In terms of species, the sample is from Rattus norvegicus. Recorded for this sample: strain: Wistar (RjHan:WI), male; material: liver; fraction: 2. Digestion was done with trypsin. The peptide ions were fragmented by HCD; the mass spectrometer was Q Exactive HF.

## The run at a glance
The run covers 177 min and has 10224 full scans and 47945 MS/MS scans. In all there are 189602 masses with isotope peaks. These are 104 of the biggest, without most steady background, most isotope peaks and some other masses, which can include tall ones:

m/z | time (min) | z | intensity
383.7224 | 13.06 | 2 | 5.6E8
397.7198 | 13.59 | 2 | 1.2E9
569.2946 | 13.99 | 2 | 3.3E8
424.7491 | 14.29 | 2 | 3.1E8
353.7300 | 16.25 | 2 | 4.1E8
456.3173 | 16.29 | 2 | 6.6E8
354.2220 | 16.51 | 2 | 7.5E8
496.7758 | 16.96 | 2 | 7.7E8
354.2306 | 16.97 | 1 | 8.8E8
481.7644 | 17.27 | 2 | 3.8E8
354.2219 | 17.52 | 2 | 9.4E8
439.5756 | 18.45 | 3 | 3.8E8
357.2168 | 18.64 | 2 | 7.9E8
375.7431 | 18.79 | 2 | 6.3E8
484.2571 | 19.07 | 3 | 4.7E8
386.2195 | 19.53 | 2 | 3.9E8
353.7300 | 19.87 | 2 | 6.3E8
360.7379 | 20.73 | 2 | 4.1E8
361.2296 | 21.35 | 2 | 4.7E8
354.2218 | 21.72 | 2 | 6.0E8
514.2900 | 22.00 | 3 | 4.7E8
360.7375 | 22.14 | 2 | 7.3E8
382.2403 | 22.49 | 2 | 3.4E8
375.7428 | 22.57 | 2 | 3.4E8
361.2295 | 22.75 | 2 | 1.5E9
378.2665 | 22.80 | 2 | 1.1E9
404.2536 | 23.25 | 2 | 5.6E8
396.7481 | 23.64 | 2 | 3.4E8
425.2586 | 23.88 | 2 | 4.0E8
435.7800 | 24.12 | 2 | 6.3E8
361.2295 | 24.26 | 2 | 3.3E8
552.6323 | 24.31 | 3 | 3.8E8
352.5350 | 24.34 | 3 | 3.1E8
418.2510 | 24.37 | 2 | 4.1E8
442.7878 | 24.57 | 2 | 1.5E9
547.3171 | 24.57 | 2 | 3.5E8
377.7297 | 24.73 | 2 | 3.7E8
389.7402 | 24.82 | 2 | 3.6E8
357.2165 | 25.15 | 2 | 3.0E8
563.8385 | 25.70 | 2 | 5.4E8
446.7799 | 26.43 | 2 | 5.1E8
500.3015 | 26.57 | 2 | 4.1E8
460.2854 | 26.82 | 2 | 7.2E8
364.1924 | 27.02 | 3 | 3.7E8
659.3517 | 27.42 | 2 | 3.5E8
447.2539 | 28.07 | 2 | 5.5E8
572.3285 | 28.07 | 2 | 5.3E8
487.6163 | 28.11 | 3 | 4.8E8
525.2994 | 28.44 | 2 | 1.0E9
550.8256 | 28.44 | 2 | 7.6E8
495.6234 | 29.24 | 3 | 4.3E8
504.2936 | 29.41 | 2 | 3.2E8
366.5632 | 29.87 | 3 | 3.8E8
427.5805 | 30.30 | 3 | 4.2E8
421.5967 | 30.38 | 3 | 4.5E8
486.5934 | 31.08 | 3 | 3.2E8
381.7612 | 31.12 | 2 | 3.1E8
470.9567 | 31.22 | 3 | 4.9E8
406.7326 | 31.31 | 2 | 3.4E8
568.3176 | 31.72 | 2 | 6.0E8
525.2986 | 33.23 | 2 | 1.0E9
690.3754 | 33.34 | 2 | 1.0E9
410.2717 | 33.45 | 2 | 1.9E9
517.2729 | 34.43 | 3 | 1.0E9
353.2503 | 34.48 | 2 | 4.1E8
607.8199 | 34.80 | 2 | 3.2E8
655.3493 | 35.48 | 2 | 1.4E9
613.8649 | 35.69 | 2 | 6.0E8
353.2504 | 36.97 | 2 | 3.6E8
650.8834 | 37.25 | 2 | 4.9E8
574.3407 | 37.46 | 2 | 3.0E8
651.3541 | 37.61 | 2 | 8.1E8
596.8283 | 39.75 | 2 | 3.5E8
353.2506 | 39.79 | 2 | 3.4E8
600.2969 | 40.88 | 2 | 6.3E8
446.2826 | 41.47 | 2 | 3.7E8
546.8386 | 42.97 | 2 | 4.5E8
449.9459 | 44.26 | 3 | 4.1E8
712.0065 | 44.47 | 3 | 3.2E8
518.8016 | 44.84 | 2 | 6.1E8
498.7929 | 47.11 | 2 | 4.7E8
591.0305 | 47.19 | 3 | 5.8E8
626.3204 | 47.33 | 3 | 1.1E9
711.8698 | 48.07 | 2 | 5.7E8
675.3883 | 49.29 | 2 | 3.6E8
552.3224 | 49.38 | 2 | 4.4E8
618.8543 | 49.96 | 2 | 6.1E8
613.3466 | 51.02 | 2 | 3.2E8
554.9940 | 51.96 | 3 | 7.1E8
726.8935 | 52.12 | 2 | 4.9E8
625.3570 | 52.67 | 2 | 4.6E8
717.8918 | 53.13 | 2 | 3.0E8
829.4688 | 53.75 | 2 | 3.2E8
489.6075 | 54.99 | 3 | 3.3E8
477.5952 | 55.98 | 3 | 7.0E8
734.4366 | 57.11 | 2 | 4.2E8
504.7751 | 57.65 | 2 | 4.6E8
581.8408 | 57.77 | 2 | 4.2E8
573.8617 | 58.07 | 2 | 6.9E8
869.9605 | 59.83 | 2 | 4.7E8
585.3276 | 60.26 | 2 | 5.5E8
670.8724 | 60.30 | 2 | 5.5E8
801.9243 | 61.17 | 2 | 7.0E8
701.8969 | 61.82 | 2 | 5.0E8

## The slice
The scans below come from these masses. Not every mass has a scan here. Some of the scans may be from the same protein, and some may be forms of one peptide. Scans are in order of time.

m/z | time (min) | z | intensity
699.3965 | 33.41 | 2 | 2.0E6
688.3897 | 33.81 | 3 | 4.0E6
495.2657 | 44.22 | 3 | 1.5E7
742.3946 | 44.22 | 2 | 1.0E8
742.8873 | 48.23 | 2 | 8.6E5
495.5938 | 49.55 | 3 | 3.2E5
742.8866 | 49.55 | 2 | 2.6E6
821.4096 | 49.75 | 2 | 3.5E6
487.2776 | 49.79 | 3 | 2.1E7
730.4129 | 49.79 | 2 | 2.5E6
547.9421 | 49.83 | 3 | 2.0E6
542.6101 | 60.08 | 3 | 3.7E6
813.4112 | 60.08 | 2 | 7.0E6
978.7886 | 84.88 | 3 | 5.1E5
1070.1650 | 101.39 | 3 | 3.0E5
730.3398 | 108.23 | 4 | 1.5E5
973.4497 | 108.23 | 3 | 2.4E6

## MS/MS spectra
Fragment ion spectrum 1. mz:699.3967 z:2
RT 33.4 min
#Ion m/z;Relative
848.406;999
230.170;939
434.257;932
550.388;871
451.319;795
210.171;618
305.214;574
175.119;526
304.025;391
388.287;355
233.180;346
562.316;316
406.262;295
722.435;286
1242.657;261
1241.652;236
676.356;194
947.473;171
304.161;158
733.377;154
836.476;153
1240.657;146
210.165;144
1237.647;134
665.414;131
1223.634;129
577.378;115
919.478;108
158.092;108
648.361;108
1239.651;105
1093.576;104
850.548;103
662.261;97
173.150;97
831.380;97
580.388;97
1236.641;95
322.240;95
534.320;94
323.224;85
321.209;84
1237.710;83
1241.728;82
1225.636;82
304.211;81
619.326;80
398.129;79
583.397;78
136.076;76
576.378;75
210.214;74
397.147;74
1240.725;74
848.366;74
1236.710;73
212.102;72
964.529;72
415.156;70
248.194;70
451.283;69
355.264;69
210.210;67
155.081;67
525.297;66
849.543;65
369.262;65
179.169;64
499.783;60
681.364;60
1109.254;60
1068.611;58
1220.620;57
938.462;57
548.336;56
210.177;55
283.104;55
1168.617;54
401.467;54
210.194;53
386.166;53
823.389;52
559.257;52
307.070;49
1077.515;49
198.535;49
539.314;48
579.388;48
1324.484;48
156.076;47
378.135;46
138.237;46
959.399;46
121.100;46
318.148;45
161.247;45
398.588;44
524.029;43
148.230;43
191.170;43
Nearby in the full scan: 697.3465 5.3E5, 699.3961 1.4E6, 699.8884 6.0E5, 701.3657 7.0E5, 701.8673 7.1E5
Fragment ions: 451.32 y1 +K(+304.21); 550.39 y2 +V; 665.41 y3 +D; 722.44 y4 +G; 836.48 y5 +N; 964.53 y6 +Q; 434.26 b1 +(+304.21)-E; 562.32 b2 +Q; 676.36 b3 +N; 733.38 b4 +G; 848.41 b5 +D; 947.47 b6 +V; 831.38 b5-NH3; 406.26 a1; 534.32 a2; 648.36 a3; 919.48 a6; 386.17 int(NGDV); 415.16 int(QNGD); 305.21 intact tag
Suggested sequence: (+304.21)-EQNGDVK(+304.21)
How sure: 0.99
Protein: 26S proteasome non-ATPase regulatory subunit 12 (Psmd12, Q5XIC6)

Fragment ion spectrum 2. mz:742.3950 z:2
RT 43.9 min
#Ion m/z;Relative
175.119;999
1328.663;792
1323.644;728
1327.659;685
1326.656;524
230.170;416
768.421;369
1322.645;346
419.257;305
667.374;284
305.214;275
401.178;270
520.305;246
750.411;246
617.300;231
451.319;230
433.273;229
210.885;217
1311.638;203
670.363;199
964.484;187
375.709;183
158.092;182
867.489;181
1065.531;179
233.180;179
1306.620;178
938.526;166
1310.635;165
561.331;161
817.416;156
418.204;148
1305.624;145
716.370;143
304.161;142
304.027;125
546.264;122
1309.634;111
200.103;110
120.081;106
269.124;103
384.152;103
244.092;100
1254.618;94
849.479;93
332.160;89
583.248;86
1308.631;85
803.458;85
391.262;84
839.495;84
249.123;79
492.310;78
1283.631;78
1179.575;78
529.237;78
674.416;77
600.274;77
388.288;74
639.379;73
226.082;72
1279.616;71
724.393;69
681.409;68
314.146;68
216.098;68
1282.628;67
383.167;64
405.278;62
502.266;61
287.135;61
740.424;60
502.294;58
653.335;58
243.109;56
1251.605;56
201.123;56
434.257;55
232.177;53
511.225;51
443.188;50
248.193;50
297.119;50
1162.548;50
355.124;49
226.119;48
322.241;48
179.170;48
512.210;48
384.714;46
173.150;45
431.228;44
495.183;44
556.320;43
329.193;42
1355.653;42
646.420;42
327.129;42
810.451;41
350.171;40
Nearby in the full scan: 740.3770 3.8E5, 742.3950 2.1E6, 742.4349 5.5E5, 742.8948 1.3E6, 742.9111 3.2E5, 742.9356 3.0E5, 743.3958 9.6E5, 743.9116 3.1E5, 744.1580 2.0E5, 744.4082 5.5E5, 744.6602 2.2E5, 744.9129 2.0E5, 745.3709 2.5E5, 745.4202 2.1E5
Fragment ions: 175.12 y1 +R; 304.16 y2 +E; 418.20 y3 +N; 546.26 y4 +Q; 617.30 y5 +A; 716.37 y6 +V; 817.42 y7 +T; 964.48 y8 +F; 1065.53 y9 +T; 419.26 b1 +(+304.21)-N; 520.31 b2 +T; 667.37 b3 +F; 768.42 b4 +T; 867.49 b5 +V; 938.53 b6 +A; 158.09 y1-NH3; 287.14 y2-NH3; 401.18 y3-NH3; 529.24 y4-NH3; 600.27 y5-NH3; 350.17 y6-NH3^2; 502.29 b2-H2O; 750.41 b4-H2O; 849.48 b5-H2O; 391.26 a1; 492.31 a2; 639.38 a3; 740.42 a4; 839.50 a5; 314.15 int(AQN); 443.19 int(AQNE); 120.08 imm F; 305.21 intact tag
Suggested sequence: (+304.21)-NTFTVAQNER
How sure: 0.99
Protein: Sulfotransferase 1A1 (Sult1a1, P17988)
Likely also present: (+304.21)-QQLETEK(+304.21) [z=2] - 451.32 y1; 561.33 b2; 674.42 b3; 681.41 y3; 803.46 b4; 810.45 y4

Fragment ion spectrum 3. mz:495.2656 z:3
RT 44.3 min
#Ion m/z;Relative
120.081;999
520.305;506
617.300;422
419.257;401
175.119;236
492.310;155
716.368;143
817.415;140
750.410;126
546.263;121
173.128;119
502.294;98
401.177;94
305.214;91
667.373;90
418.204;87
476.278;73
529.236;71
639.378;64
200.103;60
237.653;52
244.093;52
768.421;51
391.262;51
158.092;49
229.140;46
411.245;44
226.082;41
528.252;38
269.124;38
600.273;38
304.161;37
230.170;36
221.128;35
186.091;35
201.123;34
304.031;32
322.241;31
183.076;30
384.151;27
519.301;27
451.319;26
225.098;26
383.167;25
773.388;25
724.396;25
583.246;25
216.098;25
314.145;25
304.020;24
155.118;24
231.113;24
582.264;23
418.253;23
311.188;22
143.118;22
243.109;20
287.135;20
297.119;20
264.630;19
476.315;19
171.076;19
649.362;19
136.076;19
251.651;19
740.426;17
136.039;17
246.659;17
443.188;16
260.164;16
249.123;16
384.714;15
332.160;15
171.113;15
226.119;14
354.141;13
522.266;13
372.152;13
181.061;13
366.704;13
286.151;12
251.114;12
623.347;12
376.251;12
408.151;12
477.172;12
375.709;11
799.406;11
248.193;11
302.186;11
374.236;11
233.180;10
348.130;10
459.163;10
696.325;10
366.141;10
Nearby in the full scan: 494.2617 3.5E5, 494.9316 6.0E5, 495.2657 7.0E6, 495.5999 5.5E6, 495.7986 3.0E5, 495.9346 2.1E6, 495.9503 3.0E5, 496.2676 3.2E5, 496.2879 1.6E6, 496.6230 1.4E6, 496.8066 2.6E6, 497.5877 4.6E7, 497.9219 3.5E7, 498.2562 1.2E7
The same neutral mass as scan 2, at another charge and at about the same time. Shared peaks include scan 2's b4, y1, y2, y3, y4, y5, y6 and y7.
Fragment ions: 175.12 y1 +R; 304.16 y2 +E; 418.20 y3 +N; 546.26 y4 +Q; 617.30 y5 +A; 716.37 y6 +V; 817.42 y7 +T; 419.26 b1 +(+304.21)-N; 520.31 b2 +T; 667.37 b3 +F; 768.42 b4 +T; 158.09 y1-NH3; 286.15 y2-H2O; 287.14 y2-NH3; 401.18 y3-NH3; 528.25 y4-H2O; 529.24 y4-NH3; 264.63 y4-H2O^2; 600.27 y5-NH3; 799.41 y7-H2O; 502.29 b2-H2O; 649.36 b3-H2O; 750.41 b4-H2O; 391.26 a1; 492.31 a2; 639.38 a3; 740.43 a4; 143.12 int(VA-CO); 171.11 int(VA); 173.13 int(TV-CO); 200.10 int(AQ); 201.12 int(TV); 216.10 int(NE-CO); 221.13 int(TF-CO); 226.08 int(NE-H2O); 231.11 int(TF-H2O); 243.11 int(QN); 244.09 int(NE); 249.12 int(TF); 314.15 int(AQN); 354.14 int(QNE-H2O); 372.15 int(QNE); 443.19 int(AQNE); 120.08 imm F; 305.21 intact tag
Suggested sequence: (+304.21)-NTFTVAQNER
How sure: 0.99
Protein: Sulfotransferase 1A1 (Sult1a1, P17988)

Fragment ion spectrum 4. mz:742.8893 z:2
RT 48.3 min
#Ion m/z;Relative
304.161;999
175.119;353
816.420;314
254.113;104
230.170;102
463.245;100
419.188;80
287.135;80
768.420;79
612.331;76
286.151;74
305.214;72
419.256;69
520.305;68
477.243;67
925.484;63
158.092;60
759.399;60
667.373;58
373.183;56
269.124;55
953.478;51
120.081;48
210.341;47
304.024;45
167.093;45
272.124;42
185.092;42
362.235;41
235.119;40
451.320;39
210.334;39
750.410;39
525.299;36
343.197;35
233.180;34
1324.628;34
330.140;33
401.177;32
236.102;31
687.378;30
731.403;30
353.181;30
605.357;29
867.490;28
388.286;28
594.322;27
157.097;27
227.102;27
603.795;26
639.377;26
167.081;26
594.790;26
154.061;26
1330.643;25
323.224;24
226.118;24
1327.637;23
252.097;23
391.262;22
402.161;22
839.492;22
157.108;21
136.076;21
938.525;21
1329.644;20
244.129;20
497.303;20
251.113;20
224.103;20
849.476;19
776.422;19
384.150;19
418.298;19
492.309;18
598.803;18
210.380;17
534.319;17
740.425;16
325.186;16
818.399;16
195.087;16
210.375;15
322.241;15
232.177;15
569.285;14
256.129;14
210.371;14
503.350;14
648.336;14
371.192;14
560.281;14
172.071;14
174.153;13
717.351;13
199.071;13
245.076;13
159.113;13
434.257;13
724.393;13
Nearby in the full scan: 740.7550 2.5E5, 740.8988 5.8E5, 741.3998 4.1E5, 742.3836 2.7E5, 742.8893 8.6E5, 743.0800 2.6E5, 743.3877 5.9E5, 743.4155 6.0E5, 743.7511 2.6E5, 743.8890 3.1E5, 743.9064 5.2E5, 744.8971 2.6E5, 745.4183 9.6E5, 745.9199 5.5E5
Relative to scan 2, this peptide measures about 0.99 Da heavier. Recurring here: that scan's b1, b2, b3, b4, b5, b6, y1 and y2. Shifted by that mass: scan 2's y3 to 419.19, y6 to 717.35, y7 to 818.40.
Fragment ions: 175.12 y1 +R; 304.16 y2 +E; 419.19 y3 +N(+0.98); 717.35 y6 +VAQ; 818.40 y7 +T; 419.26 b1 +(+304.21)-N; 520.31 b2 +T; 667.37 b3 +F; 768.42 b4 +T; 867.49 b5 +V; 938.53 b6 +A; 157.11 y1-H2O; 158.09 y1-NH3; 286.15 y2-H2O; 287.14 y2-NH3; 401.18 y3-H2O; 402.16 y3-NH3; 750.41 b4-H2O; 849.48 b5-H2O; 391.26 a1; 492.31 a2; 639.38 a3; 740.43 a4; 839.49 a5; 245.08 int(N(+0.98)E); 120.08 imm F; 305.21 intact tag
Suggested sequence: (+304.21)-NTFTVAQN(+0.98)ER
How sure: 0.99
Protein: Sulfotransferase 1A1 (Sult1a1, P17988)

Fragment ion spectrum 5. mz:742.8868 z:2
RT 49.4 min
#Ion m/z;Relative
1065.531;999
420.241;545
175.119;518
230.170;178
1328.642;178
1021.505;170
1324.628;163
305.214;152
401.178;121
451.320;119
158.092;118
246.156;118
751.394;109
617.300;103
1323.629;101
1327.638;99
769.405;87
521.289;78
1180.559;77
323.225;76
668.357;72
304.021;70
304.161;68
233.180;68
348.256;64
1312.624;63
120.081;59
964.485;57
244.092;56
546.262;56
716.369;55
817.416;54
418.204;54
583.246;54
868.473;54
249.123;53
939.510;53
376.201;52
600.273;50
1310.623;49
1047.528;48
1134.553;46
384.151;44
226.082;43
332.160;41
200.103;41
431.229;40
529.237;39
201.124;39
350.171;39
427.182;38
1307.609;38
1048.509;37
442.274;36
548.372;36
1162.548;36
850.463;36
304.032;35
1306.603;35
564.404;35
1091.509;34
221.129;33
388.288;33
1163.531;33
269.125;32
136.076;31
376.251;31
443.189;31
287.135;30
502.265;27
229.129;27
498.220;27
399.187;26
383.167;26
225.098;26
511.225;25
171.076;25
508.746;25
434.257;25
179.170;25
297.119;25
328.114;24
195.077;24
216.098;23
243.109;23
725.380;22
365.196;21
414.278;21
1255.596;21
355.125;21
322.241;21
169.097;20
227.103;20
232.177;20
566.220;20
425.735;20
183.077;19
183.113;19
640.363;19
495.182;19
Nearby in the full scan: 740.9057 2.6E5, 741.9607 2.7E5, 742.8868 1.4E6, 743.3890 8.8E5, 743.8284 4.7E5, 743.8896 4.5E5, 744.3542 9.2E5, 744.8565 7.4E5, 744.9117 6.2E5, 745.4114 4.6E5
Relative to scan 2, this peptide measures about 0.98 Da heavier. The peaks in common include that scan's y2, y3, y4, y5, y6, y7, y8 and y9. Moved by the same mass: that scan's b1 to 420.24, b2 to 521.29, b3 to 668.36, b4 to 769.41, b5 to 868.47.
Fragment ions: 175.12 y1 +R; 304.16 y2 +E; 418.20 y3 +N; 546.26 y4 +Q; 617.30 y5 +A; 716.37 y6 +V; 817.42 y7 +T; 964.49 y8 +F; 1065.53 y9 +T; 420.24 b1 +(+304.21)-N(+0.98); 521.29 b2 +T; 668.36 b3 +F; 769.41 b4 +T; 868.47 b5 +V; 939.51 b6 +A; 158.09 y1-NH3; 287.14 y2-NH3; 401.18 y3-NH3; 529.24 y4-NH3; 600.27 y5-NH3; 350.17 y6-NH3^2; 1047.53 y9-H2O; 1048.51 y9-NH3; 751.39 b4-H2O; 850.46 b5-H2O; 640.36 a3; 183.11 int(TV-H2O); 200.10 int(AQ); 201.12 int(TV); 216.10 int(NE-CO); 221.13 int(TF-CO); 226.08 int(NE-H2O); 243.11 int(QN); 244.09 int(NE); 249.12 int(TF); 443.19 int(AQNE); 120.08 imm F; 305.21 intact tag
Suggested sequence: (+304.21)-N(+0.98)TFTVAQNER
How sure: 0.99
Protein: Sulfotransferase 1A1 (Sult1a1, P17988)

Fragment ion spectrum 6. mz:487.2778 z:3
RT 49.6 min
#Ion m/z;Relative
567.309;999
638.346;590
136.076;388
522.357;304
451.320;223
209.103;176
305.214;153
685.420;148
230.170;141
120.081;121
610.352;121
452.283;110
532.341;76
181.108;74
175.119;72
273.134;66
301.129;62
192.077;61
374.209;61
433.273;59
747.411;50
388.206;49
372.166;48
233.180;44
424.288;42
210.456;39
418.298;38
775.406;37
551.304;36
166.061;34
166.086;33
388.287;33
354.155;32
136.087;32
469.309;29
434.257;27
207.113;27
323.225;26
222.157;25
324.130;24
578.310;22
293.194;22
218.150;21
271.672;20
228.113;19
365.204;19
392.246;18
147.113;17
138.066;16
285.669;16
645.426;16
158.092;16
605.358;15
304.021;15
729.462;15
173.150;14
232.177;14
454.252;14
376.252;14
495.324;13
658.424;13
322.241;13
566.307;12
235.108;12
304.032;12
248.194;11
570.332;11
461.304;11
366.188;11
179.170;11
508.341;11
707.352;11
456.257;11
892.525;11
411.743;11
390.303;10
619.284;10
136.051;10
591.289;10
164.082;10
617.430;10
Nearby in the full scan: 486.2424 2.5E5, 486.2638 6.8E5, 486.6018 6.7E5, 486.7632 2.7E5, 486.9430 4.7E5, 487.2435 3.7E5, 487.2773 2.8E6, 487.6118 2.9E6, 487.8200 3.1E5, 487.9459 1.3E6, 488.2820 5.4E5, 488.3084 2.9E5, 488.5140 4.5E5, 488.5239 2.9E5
Fragment ions: 451.32 y1 +K(+304.21); 522.36 y2 +A; 685.42 y3 +Y; 411.74 y4^2 +H; 452.28 b1 +(+304.21)-F; 567.31 b2 +D; 638.35 b3 +A; 775.41 b4 +H; 388.21 b4^2; 424.29 a1; 610.35 a3; 747.41 a4; 181.11 int(AH-CO); 207.11 int(YA-CO); 209.10 int(AH); 235.11 int(YA); 273.13 int(HY-CO); 301.13 int(HY); 324.13 int(DAH); 372.17 int(AHY); 120.08 imm F; 136.08 imm Y; 305.21 intact tag
Suggested sequence: (+304.21)-FDAHYAK(+304.21)
How sure: 0.99
Protein: Sulfotransferase 1A1 (Sult1a1, P17988)

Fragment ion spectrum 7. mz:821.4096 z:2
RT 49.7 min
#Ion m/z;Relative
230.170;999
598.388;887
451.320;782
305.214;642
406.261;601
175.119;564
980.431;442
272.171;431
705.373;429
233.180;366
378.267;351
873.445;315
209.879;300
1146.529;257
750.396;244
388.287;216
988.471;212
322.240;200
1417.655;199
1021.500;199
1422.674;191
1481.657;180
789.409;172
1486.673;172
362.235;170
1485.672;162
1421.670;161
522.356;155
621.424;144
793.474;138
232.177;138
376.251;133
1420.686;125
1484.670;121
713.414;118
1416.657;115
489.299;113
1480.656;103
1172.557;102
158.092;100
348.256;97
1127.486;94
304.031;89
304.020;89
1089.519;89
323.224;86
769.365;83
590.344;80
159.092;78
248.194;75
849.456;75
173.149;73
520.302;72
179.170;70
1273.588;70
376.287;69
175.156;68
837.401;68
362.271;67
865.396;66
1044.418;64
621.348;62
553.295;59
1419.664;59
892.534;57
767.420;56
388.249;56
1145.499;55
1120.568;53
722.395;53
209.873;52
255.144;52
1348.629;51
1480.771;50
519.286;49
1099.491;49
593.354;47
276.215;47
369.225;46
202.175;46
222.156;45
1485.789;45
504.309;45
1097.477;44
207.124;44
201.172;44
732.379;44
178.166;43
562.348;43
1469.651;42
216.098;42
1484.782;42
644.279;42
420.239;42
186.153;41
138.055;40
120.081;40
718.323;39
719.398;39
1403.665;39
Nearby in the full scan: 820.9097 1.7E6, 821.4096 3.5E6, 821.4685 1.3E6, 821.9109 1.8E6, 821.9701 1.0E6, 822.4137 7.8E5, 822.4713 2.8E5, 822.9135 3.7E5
Fragment ions: 451.32 y1 +K(+304.21); 598.39 y2 +F; 713.41 y3 +D; 873.45 y4 +C(+57.02); 988.47 y5 +D; 1089.52 y6 +T; 406.26 b1 +(+304.21)-T; 553.30 b2 +M(+15.99); 769.37 b4 +TD; 1172.56 y7-CH4SO; 489.30 b2-CH4SO; 590.34 b3-CH4SO; 705.37 b4-CH4SO; 980.43 b6-CH4SO; 378.27 a1; 789.41 precursor-CH4SO^2; 120.08 imm F; 305.21 intact tag
Suggested sequence: (+304.21)-TM(+15.99)TDC(+57.02)DFK(+304.21)
How sure: 0.99
Protein: Sulfotransferase 1A1 (Sult1a1, P17988)

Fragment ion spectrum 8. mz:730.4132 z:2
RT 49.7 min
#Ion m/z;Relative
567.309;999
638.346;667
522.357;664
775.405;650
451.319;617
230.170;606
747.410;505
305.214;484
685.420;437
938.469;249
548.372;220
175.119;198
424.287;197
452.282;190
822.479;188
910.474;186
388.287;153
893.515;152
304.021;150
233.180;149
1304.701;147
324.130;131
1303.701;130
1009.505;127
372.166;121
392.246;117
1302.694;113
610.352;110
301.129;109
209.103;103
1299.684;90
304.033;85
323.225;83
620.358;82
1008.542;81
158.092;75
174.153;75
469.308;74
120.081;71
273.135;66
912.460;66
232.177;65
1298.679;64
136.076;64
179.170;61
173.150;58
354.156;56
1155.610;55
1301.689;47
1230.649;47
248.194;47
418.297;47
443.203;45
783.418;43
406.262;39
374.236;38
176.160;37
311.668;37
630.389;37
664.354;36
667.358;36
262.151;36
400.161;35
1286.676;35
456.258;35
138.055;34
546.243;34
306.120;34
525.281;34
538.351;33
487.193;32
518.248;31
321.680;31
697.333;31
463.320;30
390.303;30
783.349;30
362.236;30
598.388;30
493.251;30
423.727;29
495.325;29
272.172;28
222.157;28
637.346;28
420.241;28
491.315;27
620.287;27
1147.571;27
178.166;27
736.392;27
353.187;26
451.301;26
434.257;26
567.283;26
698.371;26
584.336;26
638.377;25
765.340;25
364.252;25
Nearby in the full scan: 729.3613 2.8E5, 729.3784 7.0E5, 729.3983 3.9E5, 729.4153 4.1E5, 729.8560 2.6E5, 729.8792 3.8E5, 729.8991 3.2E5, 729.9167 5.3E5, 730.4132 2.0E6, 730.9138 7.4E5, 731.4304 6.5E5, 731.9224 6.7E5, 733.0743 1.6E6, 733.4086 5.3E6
The same neutral mass as scan 6, at another charge and at about the same time. The peaks in common include that scan's b1, b2, b3, b4, y1, y2 and y3.
Fragment ions: 451.32 y1 +K(+304.21); 522.36 y2 +A; 685.42 y3 +Y; 822.48 y4 +H; 893.52 y5 +A; 1008.54 y6 +D; 452.28 b1 +(+304.21)-F; 567.31 b2 +D; 638.35 b3 +A; 775.41 b4 +H; 938.47 b5 +Y; 1009.51 b6 +A; 424.29 a1; 610.35 a3; 747.41 a4; 910.47 a5; 209.10 int(AH); 273.14 int(HY-CO); 301.13 int(HY); 324.13 int(DAH); 372.17 int(AHY); 443.20 int(AHYA); 487.19 int(DAHY); 120.08 imm F; 136.08 imm Y; 305.21 intact tag
Suggested sequence: (+304.21)-FDAHYAK(+304.21)
How sure: 0.99
Protein: Sulfotransferase 1A1 (Sult1a1, P17988)

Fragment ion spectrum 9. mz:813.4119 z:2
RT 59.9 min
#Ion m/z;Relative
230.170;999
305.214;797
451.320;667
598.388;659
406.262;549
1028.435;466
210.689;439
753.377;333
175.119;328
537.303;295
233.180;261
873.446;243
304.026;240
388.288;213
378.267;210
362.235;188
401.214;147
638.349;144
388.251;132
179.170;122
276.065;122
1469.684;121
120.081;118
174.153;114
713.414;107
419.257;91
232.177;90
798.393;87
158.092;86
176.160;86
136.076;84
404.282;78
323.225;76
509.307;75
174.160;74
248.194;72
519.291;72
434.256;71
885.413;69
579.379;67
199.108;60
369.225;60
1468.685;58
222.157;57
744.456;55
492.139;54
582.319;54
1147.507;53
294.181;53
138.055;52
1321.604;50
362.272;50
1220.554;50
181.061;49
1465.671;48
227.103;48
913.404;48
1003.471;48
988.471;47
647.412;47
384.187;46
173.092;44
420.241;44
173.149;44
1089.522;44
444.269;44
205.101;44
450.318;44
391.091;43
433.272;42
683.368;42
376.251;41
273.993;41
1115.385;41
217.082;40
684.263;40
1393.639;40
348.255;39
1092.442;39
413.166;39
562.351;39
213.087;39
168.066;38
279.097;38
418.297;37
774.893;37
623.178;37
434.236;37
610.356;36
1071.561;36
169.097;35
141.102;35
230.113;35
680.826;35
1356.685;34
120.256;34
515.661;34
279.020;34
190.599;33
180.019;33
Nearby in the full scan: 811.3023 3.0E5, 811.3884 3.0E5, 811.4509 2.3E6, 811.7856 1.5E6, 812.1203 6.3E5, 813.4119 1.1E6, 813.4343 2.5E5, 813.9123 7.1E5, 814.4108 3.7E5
Against scan 7, this peptide measures about 16.00 Da lighter. The peaks in common include scan 7's b1, y1, y2, y3, y4, y5 and y6. Moved by the same mass: that scan's b2 to 537.30, b4 to 753.38.
Fragment ions: 451.32 y1 +K(+304.21); 598.39 y2 +F; 713.41 y3 +D; 873.45 y4 +C(+57.02); 988.47 y5 +D; 1089.52 y6 +T; 1220.55 y7 +M; 406.26 b1 +(+304.21)-T; 537.30 b2 +M; 638.35 b3 +T; 753.38 b4 +D; 913.40 b5 +C(+57.02); 1028.44 b6 +D; 519.29 b2-H2O; 378.27 a1; 509.31 a2; 610.36 a3; 885.41 a5; 391.09 int(DC(+57.02)D); 492.14 int(TDC(+57.02)D); 120.08 imm F; 305.21 intact tag
Suggested sequence: (+304.21)-TMTDC(+57.02)DFK(+304.21)
How sure: 0.99
Protein: Sulfotransferase 1A1 (Sult1a1, P17988)

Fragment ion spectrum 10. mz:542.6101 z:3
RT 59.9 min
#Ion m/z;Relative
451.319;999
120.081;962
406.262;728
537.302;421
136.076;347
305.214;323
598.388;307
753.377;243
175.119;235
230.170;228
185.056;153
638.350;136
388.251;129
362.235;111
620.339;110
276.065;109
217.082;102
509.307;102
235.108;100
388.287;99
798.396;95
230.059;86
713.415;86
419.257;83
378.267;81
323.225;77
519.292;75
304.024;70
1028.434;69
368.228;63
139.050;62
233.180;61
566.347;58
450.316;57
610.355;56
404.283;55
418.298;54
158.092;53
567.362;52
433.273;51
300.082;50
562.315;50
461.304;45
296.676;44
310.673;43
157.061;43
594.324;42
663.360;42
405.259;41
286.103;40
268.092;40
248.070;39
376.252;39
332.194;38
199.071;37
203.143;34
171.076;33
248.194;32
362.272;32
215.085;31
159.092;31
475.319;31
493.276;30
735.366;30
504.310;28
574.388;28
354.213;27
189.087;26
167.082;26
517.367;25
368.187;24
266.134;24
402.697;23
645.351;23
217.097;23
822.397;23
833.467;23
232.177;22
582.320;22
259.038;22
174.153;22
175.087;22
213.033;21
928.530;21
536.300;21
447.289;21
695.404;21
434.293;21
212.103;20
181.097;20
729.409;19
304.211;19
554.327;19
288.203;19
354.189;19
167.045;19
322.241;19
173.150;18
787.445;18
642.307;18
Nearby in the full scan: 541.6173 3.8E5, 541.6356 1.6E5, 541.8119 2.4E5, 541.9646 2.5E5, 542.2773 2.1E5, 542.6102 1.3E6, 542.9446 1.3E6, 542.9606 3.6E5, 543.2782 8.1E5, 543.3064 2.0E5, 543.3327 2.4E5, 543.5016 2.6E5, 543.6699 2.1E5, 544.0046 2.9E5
Same neutral mass as scan 9, in a different charge state and at about the same time. Shared peaks include that scan's b1, b2, b3, b4, b6, y1, y2 and y3.
Fragment ions: 451.32 y1 +K(+304.21); 598.39 y2 +F; 713.42 y3 +D; 406.26 b1 +(+304.21)-T; 537.30 b2 +M; 638.35 b3 +T; 753.38 b4 +D; 1028.43 b6 +C(+57.02)D; 434.29 y1-NH3; 695.40 y3-H2O; 519.29 b2-H2O; 620.34 b3-H2O; 735.37 b4-H2O; 378.27 a1; 509.31 a2; 610.36 a3; 189.09 int(TD-CO); 199.07 int(TD-H2O); 217.08 int(TD); 248.07 int(DC(+57.02)-CO); 276.07 int(DC(+57.02)); 120.08 imm F; 305.21 intact tag
Suggested sequence: (+304.21)-TMTDC(+57.02)DFK(+304.21)
How sure: 0.99
Protein: Sulfotransferase 1A1 (Sult1a1, P17988)

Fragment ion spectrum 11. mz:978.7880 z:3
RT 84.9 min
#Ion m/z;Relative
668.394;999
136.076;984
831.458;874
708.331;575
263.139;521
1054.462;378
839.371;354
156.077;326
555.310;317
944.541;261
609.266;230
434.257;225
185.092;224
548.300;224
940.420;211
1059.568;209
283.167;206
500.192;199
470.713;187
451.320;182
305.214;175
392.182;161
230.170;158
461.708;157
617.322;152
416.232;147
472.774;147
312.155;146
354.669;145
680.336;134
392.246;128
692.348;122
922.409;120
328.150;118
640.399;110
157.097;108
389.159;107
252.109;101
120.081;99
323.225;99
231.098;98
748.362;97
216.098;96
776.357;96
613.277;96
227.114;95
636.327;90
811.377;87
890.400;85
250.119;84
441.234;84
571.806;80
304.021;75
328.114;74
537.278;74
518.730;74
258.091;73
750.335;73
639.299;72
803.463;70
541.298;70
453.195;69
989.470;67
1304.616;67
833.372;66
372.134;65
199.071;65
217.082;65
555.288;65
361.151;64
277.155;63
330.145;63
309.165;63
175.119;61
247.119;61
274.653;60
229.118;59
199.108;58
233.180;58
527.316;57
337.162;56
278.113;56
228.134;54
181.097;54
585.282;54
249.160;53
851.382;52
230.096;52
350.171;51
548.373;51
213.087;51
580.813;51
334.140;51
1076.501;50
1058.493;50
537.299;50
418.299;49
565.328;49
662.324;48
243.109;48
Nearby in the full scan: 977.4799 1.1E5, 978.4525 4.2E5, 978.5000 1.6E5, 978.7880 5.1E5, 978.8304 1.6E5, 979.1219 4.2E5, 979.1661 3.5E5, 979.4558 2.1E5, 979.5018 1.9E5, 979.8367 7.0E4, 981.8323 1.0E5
Fragment ions: 263.14 y2 +PF; 350.17 y3 +S; 434.26 b1 +(+304.21)-E; 548.30 b2 +N; 708.33 b3 +C(+57.02); 839.37 b4 +M; 940.42 b5 +T; 1054.46 b6 +N; 922.41 b5-H2O; 680.34 a3; 811.38 a4; 328.15 int(PTE); 441.23 int(IPTE); 120.08 imm F; 136.08 imm Y; 305.21 intact tag
Suggested sequence: (+304.21)-ENC(+57.02)MTNYTTIPTEIM(+15.99)DHNVSPF
How sure: 0.80
Protein: Sulfotransferase 1A1 (Sult1a1, P17988), if the peptide is right

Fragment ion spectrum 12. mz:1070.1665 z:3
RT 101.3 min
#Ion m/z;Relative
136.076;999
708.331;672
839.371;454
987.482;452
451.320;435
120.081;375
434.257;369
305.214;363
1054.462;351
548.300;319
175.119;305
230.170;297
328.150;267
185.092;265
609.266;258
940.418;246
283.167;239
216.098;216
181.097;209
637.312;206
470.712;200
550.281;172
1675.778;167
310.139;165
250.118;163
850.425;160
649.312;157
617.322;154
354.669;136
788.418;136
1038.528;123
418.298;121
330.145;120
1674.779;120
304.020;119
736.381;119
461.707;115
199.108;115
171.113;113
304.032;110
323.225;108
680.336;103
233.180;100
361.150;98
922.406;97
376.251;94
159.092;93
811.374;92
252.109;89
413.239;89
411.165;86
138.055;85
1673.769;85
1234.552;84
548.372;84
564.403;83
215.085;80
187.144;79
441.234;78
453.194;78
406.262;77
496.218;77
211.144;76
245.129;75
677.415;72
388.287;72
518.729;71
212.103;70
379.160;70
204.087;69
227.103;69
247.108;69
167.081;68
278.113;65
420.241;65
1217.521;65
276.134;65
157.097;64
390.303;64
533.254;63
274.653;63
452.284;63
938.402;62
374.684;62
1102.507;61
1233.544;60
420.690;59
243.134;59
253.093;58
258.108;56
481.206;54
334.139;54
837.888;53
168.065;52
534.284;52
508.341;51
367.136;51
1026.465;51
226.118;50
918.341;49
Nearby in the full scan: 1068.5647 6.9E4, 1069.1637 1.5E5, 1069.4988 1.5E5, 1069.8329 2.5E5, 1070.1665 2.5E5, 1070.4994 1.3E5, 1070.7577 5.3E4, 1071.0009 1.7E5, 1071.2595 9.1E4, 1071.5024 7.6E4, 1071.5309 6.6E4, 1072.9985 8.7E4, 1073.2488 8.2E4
Fragment ions: 175.12 y1 +R; 550.28 y4 +PFM; 637.31 y5 +S; 736.38 y6 +V; 850.43 y7 +N; 987.48 y8 +H; 1102.51 y9 +D; 1233.54 y10 +M; 1673.77 y14; 434.26 b1 +(+304.21)-E; 548.30 b2 +N; 708.33 b3 +C(+57.02); 839.37 b4 +M; 940.42 b5 +T; 1054.46 b6 +N; 1217.52 b7 +Y; 533.25 y4-NH3; 922.41 b5-H2O; 406.26 a1; 680.34 a3; 811.37 a4; 1026.47 a6; 157.10 int(SP-CO); 167.08 int(SP-H2O); 171.11 int(PT-CO); 181.10 int(PT-H2O); 185.09 int(SP); 199.11 int(PT); 211.14 int(IP); 216.10 int(TN); 243.13 int(EI); 245.13 int(PF); 250.12 int(NY-CO); 252.11 int(HN); 253.09 int(DH); 278.11 int(NY); 310.14 int(PTE-H2O); 328.15 int(PTE); 361.15 int(TNY-H2O); 367.14 int(DHN); 379.16 int(TNY); 413.24 int(TTIP); 441.23 int(IPTE); 120.08 imm F; 136.08 imm Y; 305.21 intact tag; 1234.55 y10 isotope; 1674.78 y14 isotope; 1675.78 y14 2nd isotope
Suggested sequence: (+304.21)-ENC(+57.02)MTNYTTIPTEIMDHNVSPFMR with an M+3 precursor
How sure: 0.99
Protein: Sulfotransferase 1A1 (Sult1a1, P17988)

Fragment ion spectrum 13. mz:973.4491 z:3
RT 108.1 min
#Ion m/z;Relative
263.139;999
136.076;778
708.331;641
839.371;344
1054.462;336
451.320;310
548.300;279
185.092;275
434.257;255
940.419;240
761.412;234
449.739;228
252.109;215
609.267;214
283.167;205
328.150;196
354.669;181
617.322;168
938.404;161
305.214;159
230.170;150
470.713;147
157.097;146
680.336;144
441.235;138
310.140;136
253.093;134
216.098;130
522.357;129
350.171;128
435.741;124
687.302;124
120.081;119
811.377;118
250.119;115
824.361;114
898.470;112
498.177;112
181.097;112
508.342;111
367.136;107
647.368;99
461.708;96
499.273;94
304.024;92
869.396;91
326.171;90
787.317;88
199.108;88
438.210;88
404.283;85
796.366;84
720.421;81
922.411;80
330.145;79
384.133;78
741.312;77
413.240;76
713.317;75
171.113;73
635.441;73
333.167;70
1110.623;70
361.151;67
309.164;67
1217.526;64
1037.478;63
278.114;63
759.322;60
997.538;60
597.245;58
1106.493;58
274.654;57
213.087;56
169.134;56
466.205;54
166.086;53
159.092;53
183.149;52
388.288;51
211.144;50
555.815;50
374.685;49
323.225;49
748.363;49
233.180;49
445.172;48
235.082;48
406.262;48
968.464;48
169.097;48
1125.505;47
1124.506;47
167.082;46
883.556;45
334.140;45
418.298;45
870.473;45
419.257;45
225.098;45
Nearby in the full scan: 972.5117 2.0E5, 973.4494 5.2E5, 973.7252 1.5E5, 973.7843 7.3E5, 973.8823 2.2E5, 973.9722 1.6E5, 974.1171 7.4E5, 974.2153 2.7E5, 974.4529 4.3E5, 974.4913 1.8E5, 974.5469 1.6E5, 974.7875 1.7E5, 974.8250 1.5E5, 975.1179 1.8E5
Fragment ions: 166.09 y1 +F; 263.14 y2 +P; 350.17 y3 +S; 434.26 b1 +(+304.21)-E; 548.30 b2 +N; 708.33 b3 +C(+57.02); 839.37 b4 +M; 940.42 b5 +T; 1054.46 b6 +N; 1217.53 b7 +Y; 922.41 b5-H2O; 406.26 a1; 680.34 a3; 811.38 a4; 310.14 int(PTE-H2O); 328.15 int(PTE); 367.14 int(DHN); 384.13 int(MDH); 413.24 int(TTIP); 438.21 int(HNVS); 441.24 int(IPTE); 466.21 int(DHNV); 498.18 int(MDHN); 687.30 int(PTEIMD); 120.08 imm F; 136.08 imm Y; 305.21 intact tag
Suggested sequence: (+304.21)-ENC(+57.02)MTNYTTIPTEIMDHNVSPF
How sure: 0.90
Protein: Sulfotransferase 1A1 (Sult1a1, P17988)

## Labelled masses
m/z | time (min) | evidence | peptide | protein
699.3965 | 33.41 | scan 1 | (+304.21)-EQNGDVK(+304.21) | Psmd12
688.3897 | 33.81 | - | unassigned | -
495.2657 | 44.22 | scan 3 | (+304.21)-NTFTVAQNER | Sult1a1
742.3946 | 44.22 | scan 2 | (+304.21)-NTFTVAQNER | Sult1a1
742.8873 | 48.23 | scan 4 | (+304.21)-NTFTVAQN(+0.98)ER | Sult1a1
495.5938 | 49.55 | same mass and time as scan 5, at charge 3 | (+304.21)-N(+0.98)TFTVAQNER | Sult1a1
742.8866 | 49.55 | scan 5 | (+304.21)-N(+0.98)TFTVAQNER | Sult1a1
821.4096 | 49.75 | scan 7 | (+304.21)-TM(+15.99)TDC(+57.02)DFK(+304.21) | Sult1a1
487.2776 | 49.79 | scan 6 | (+304.21)-FDAHYAK(+304.21) | Sult1a1
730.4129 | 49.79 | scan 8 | (+304.21)-FDAHYAK(+304.21) | Sult1a1
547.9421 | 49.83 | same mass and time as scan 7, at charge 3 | (+304.21)-TM(+15.99)TDC(+57.02)DFK(+304.21) | Sult1a1
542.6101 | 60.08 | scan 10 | (+304.21)-TMTDC(+57.02)DFK(+304.21) | Sult1a1
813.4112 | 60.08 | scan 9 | (+304.21)-TMTDC(+57.02)DFK(+304.21) | Sult1a1
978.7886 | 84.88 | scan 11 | (+304.21)-ENC(+57.02)MTNYTTIPTEIM(+15.99)DHNVSPF (uncertain) | Sult1a1, if the peptide is right
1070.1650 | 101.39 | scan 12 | (+304.21)-ENC(+57.02)MTNYTTIPTEIMDHNVSPFMR with an M+3 precursor | Sult1a1
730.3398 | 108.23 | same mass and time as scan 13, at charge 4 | (+304.21)-ENC(+57.02)MTNYTTIPTEIMDHNVSPF | Sult1a1
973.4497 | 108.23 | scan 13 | (+304.21)-ENC(+57.02)MTNYTTIPTEIMDHNVSPF | Sult1a1

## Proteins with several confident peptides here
- Scans 2, 3, 4, 5, 6, 7, 8, 9, 10, 12 and 13: 5 peptides of Sulfotransferase 1A1 (Sult1a1, P17988). These scans cover residues 230-253 and 262-286 of its 291 residues. Scan 11 may belong here too.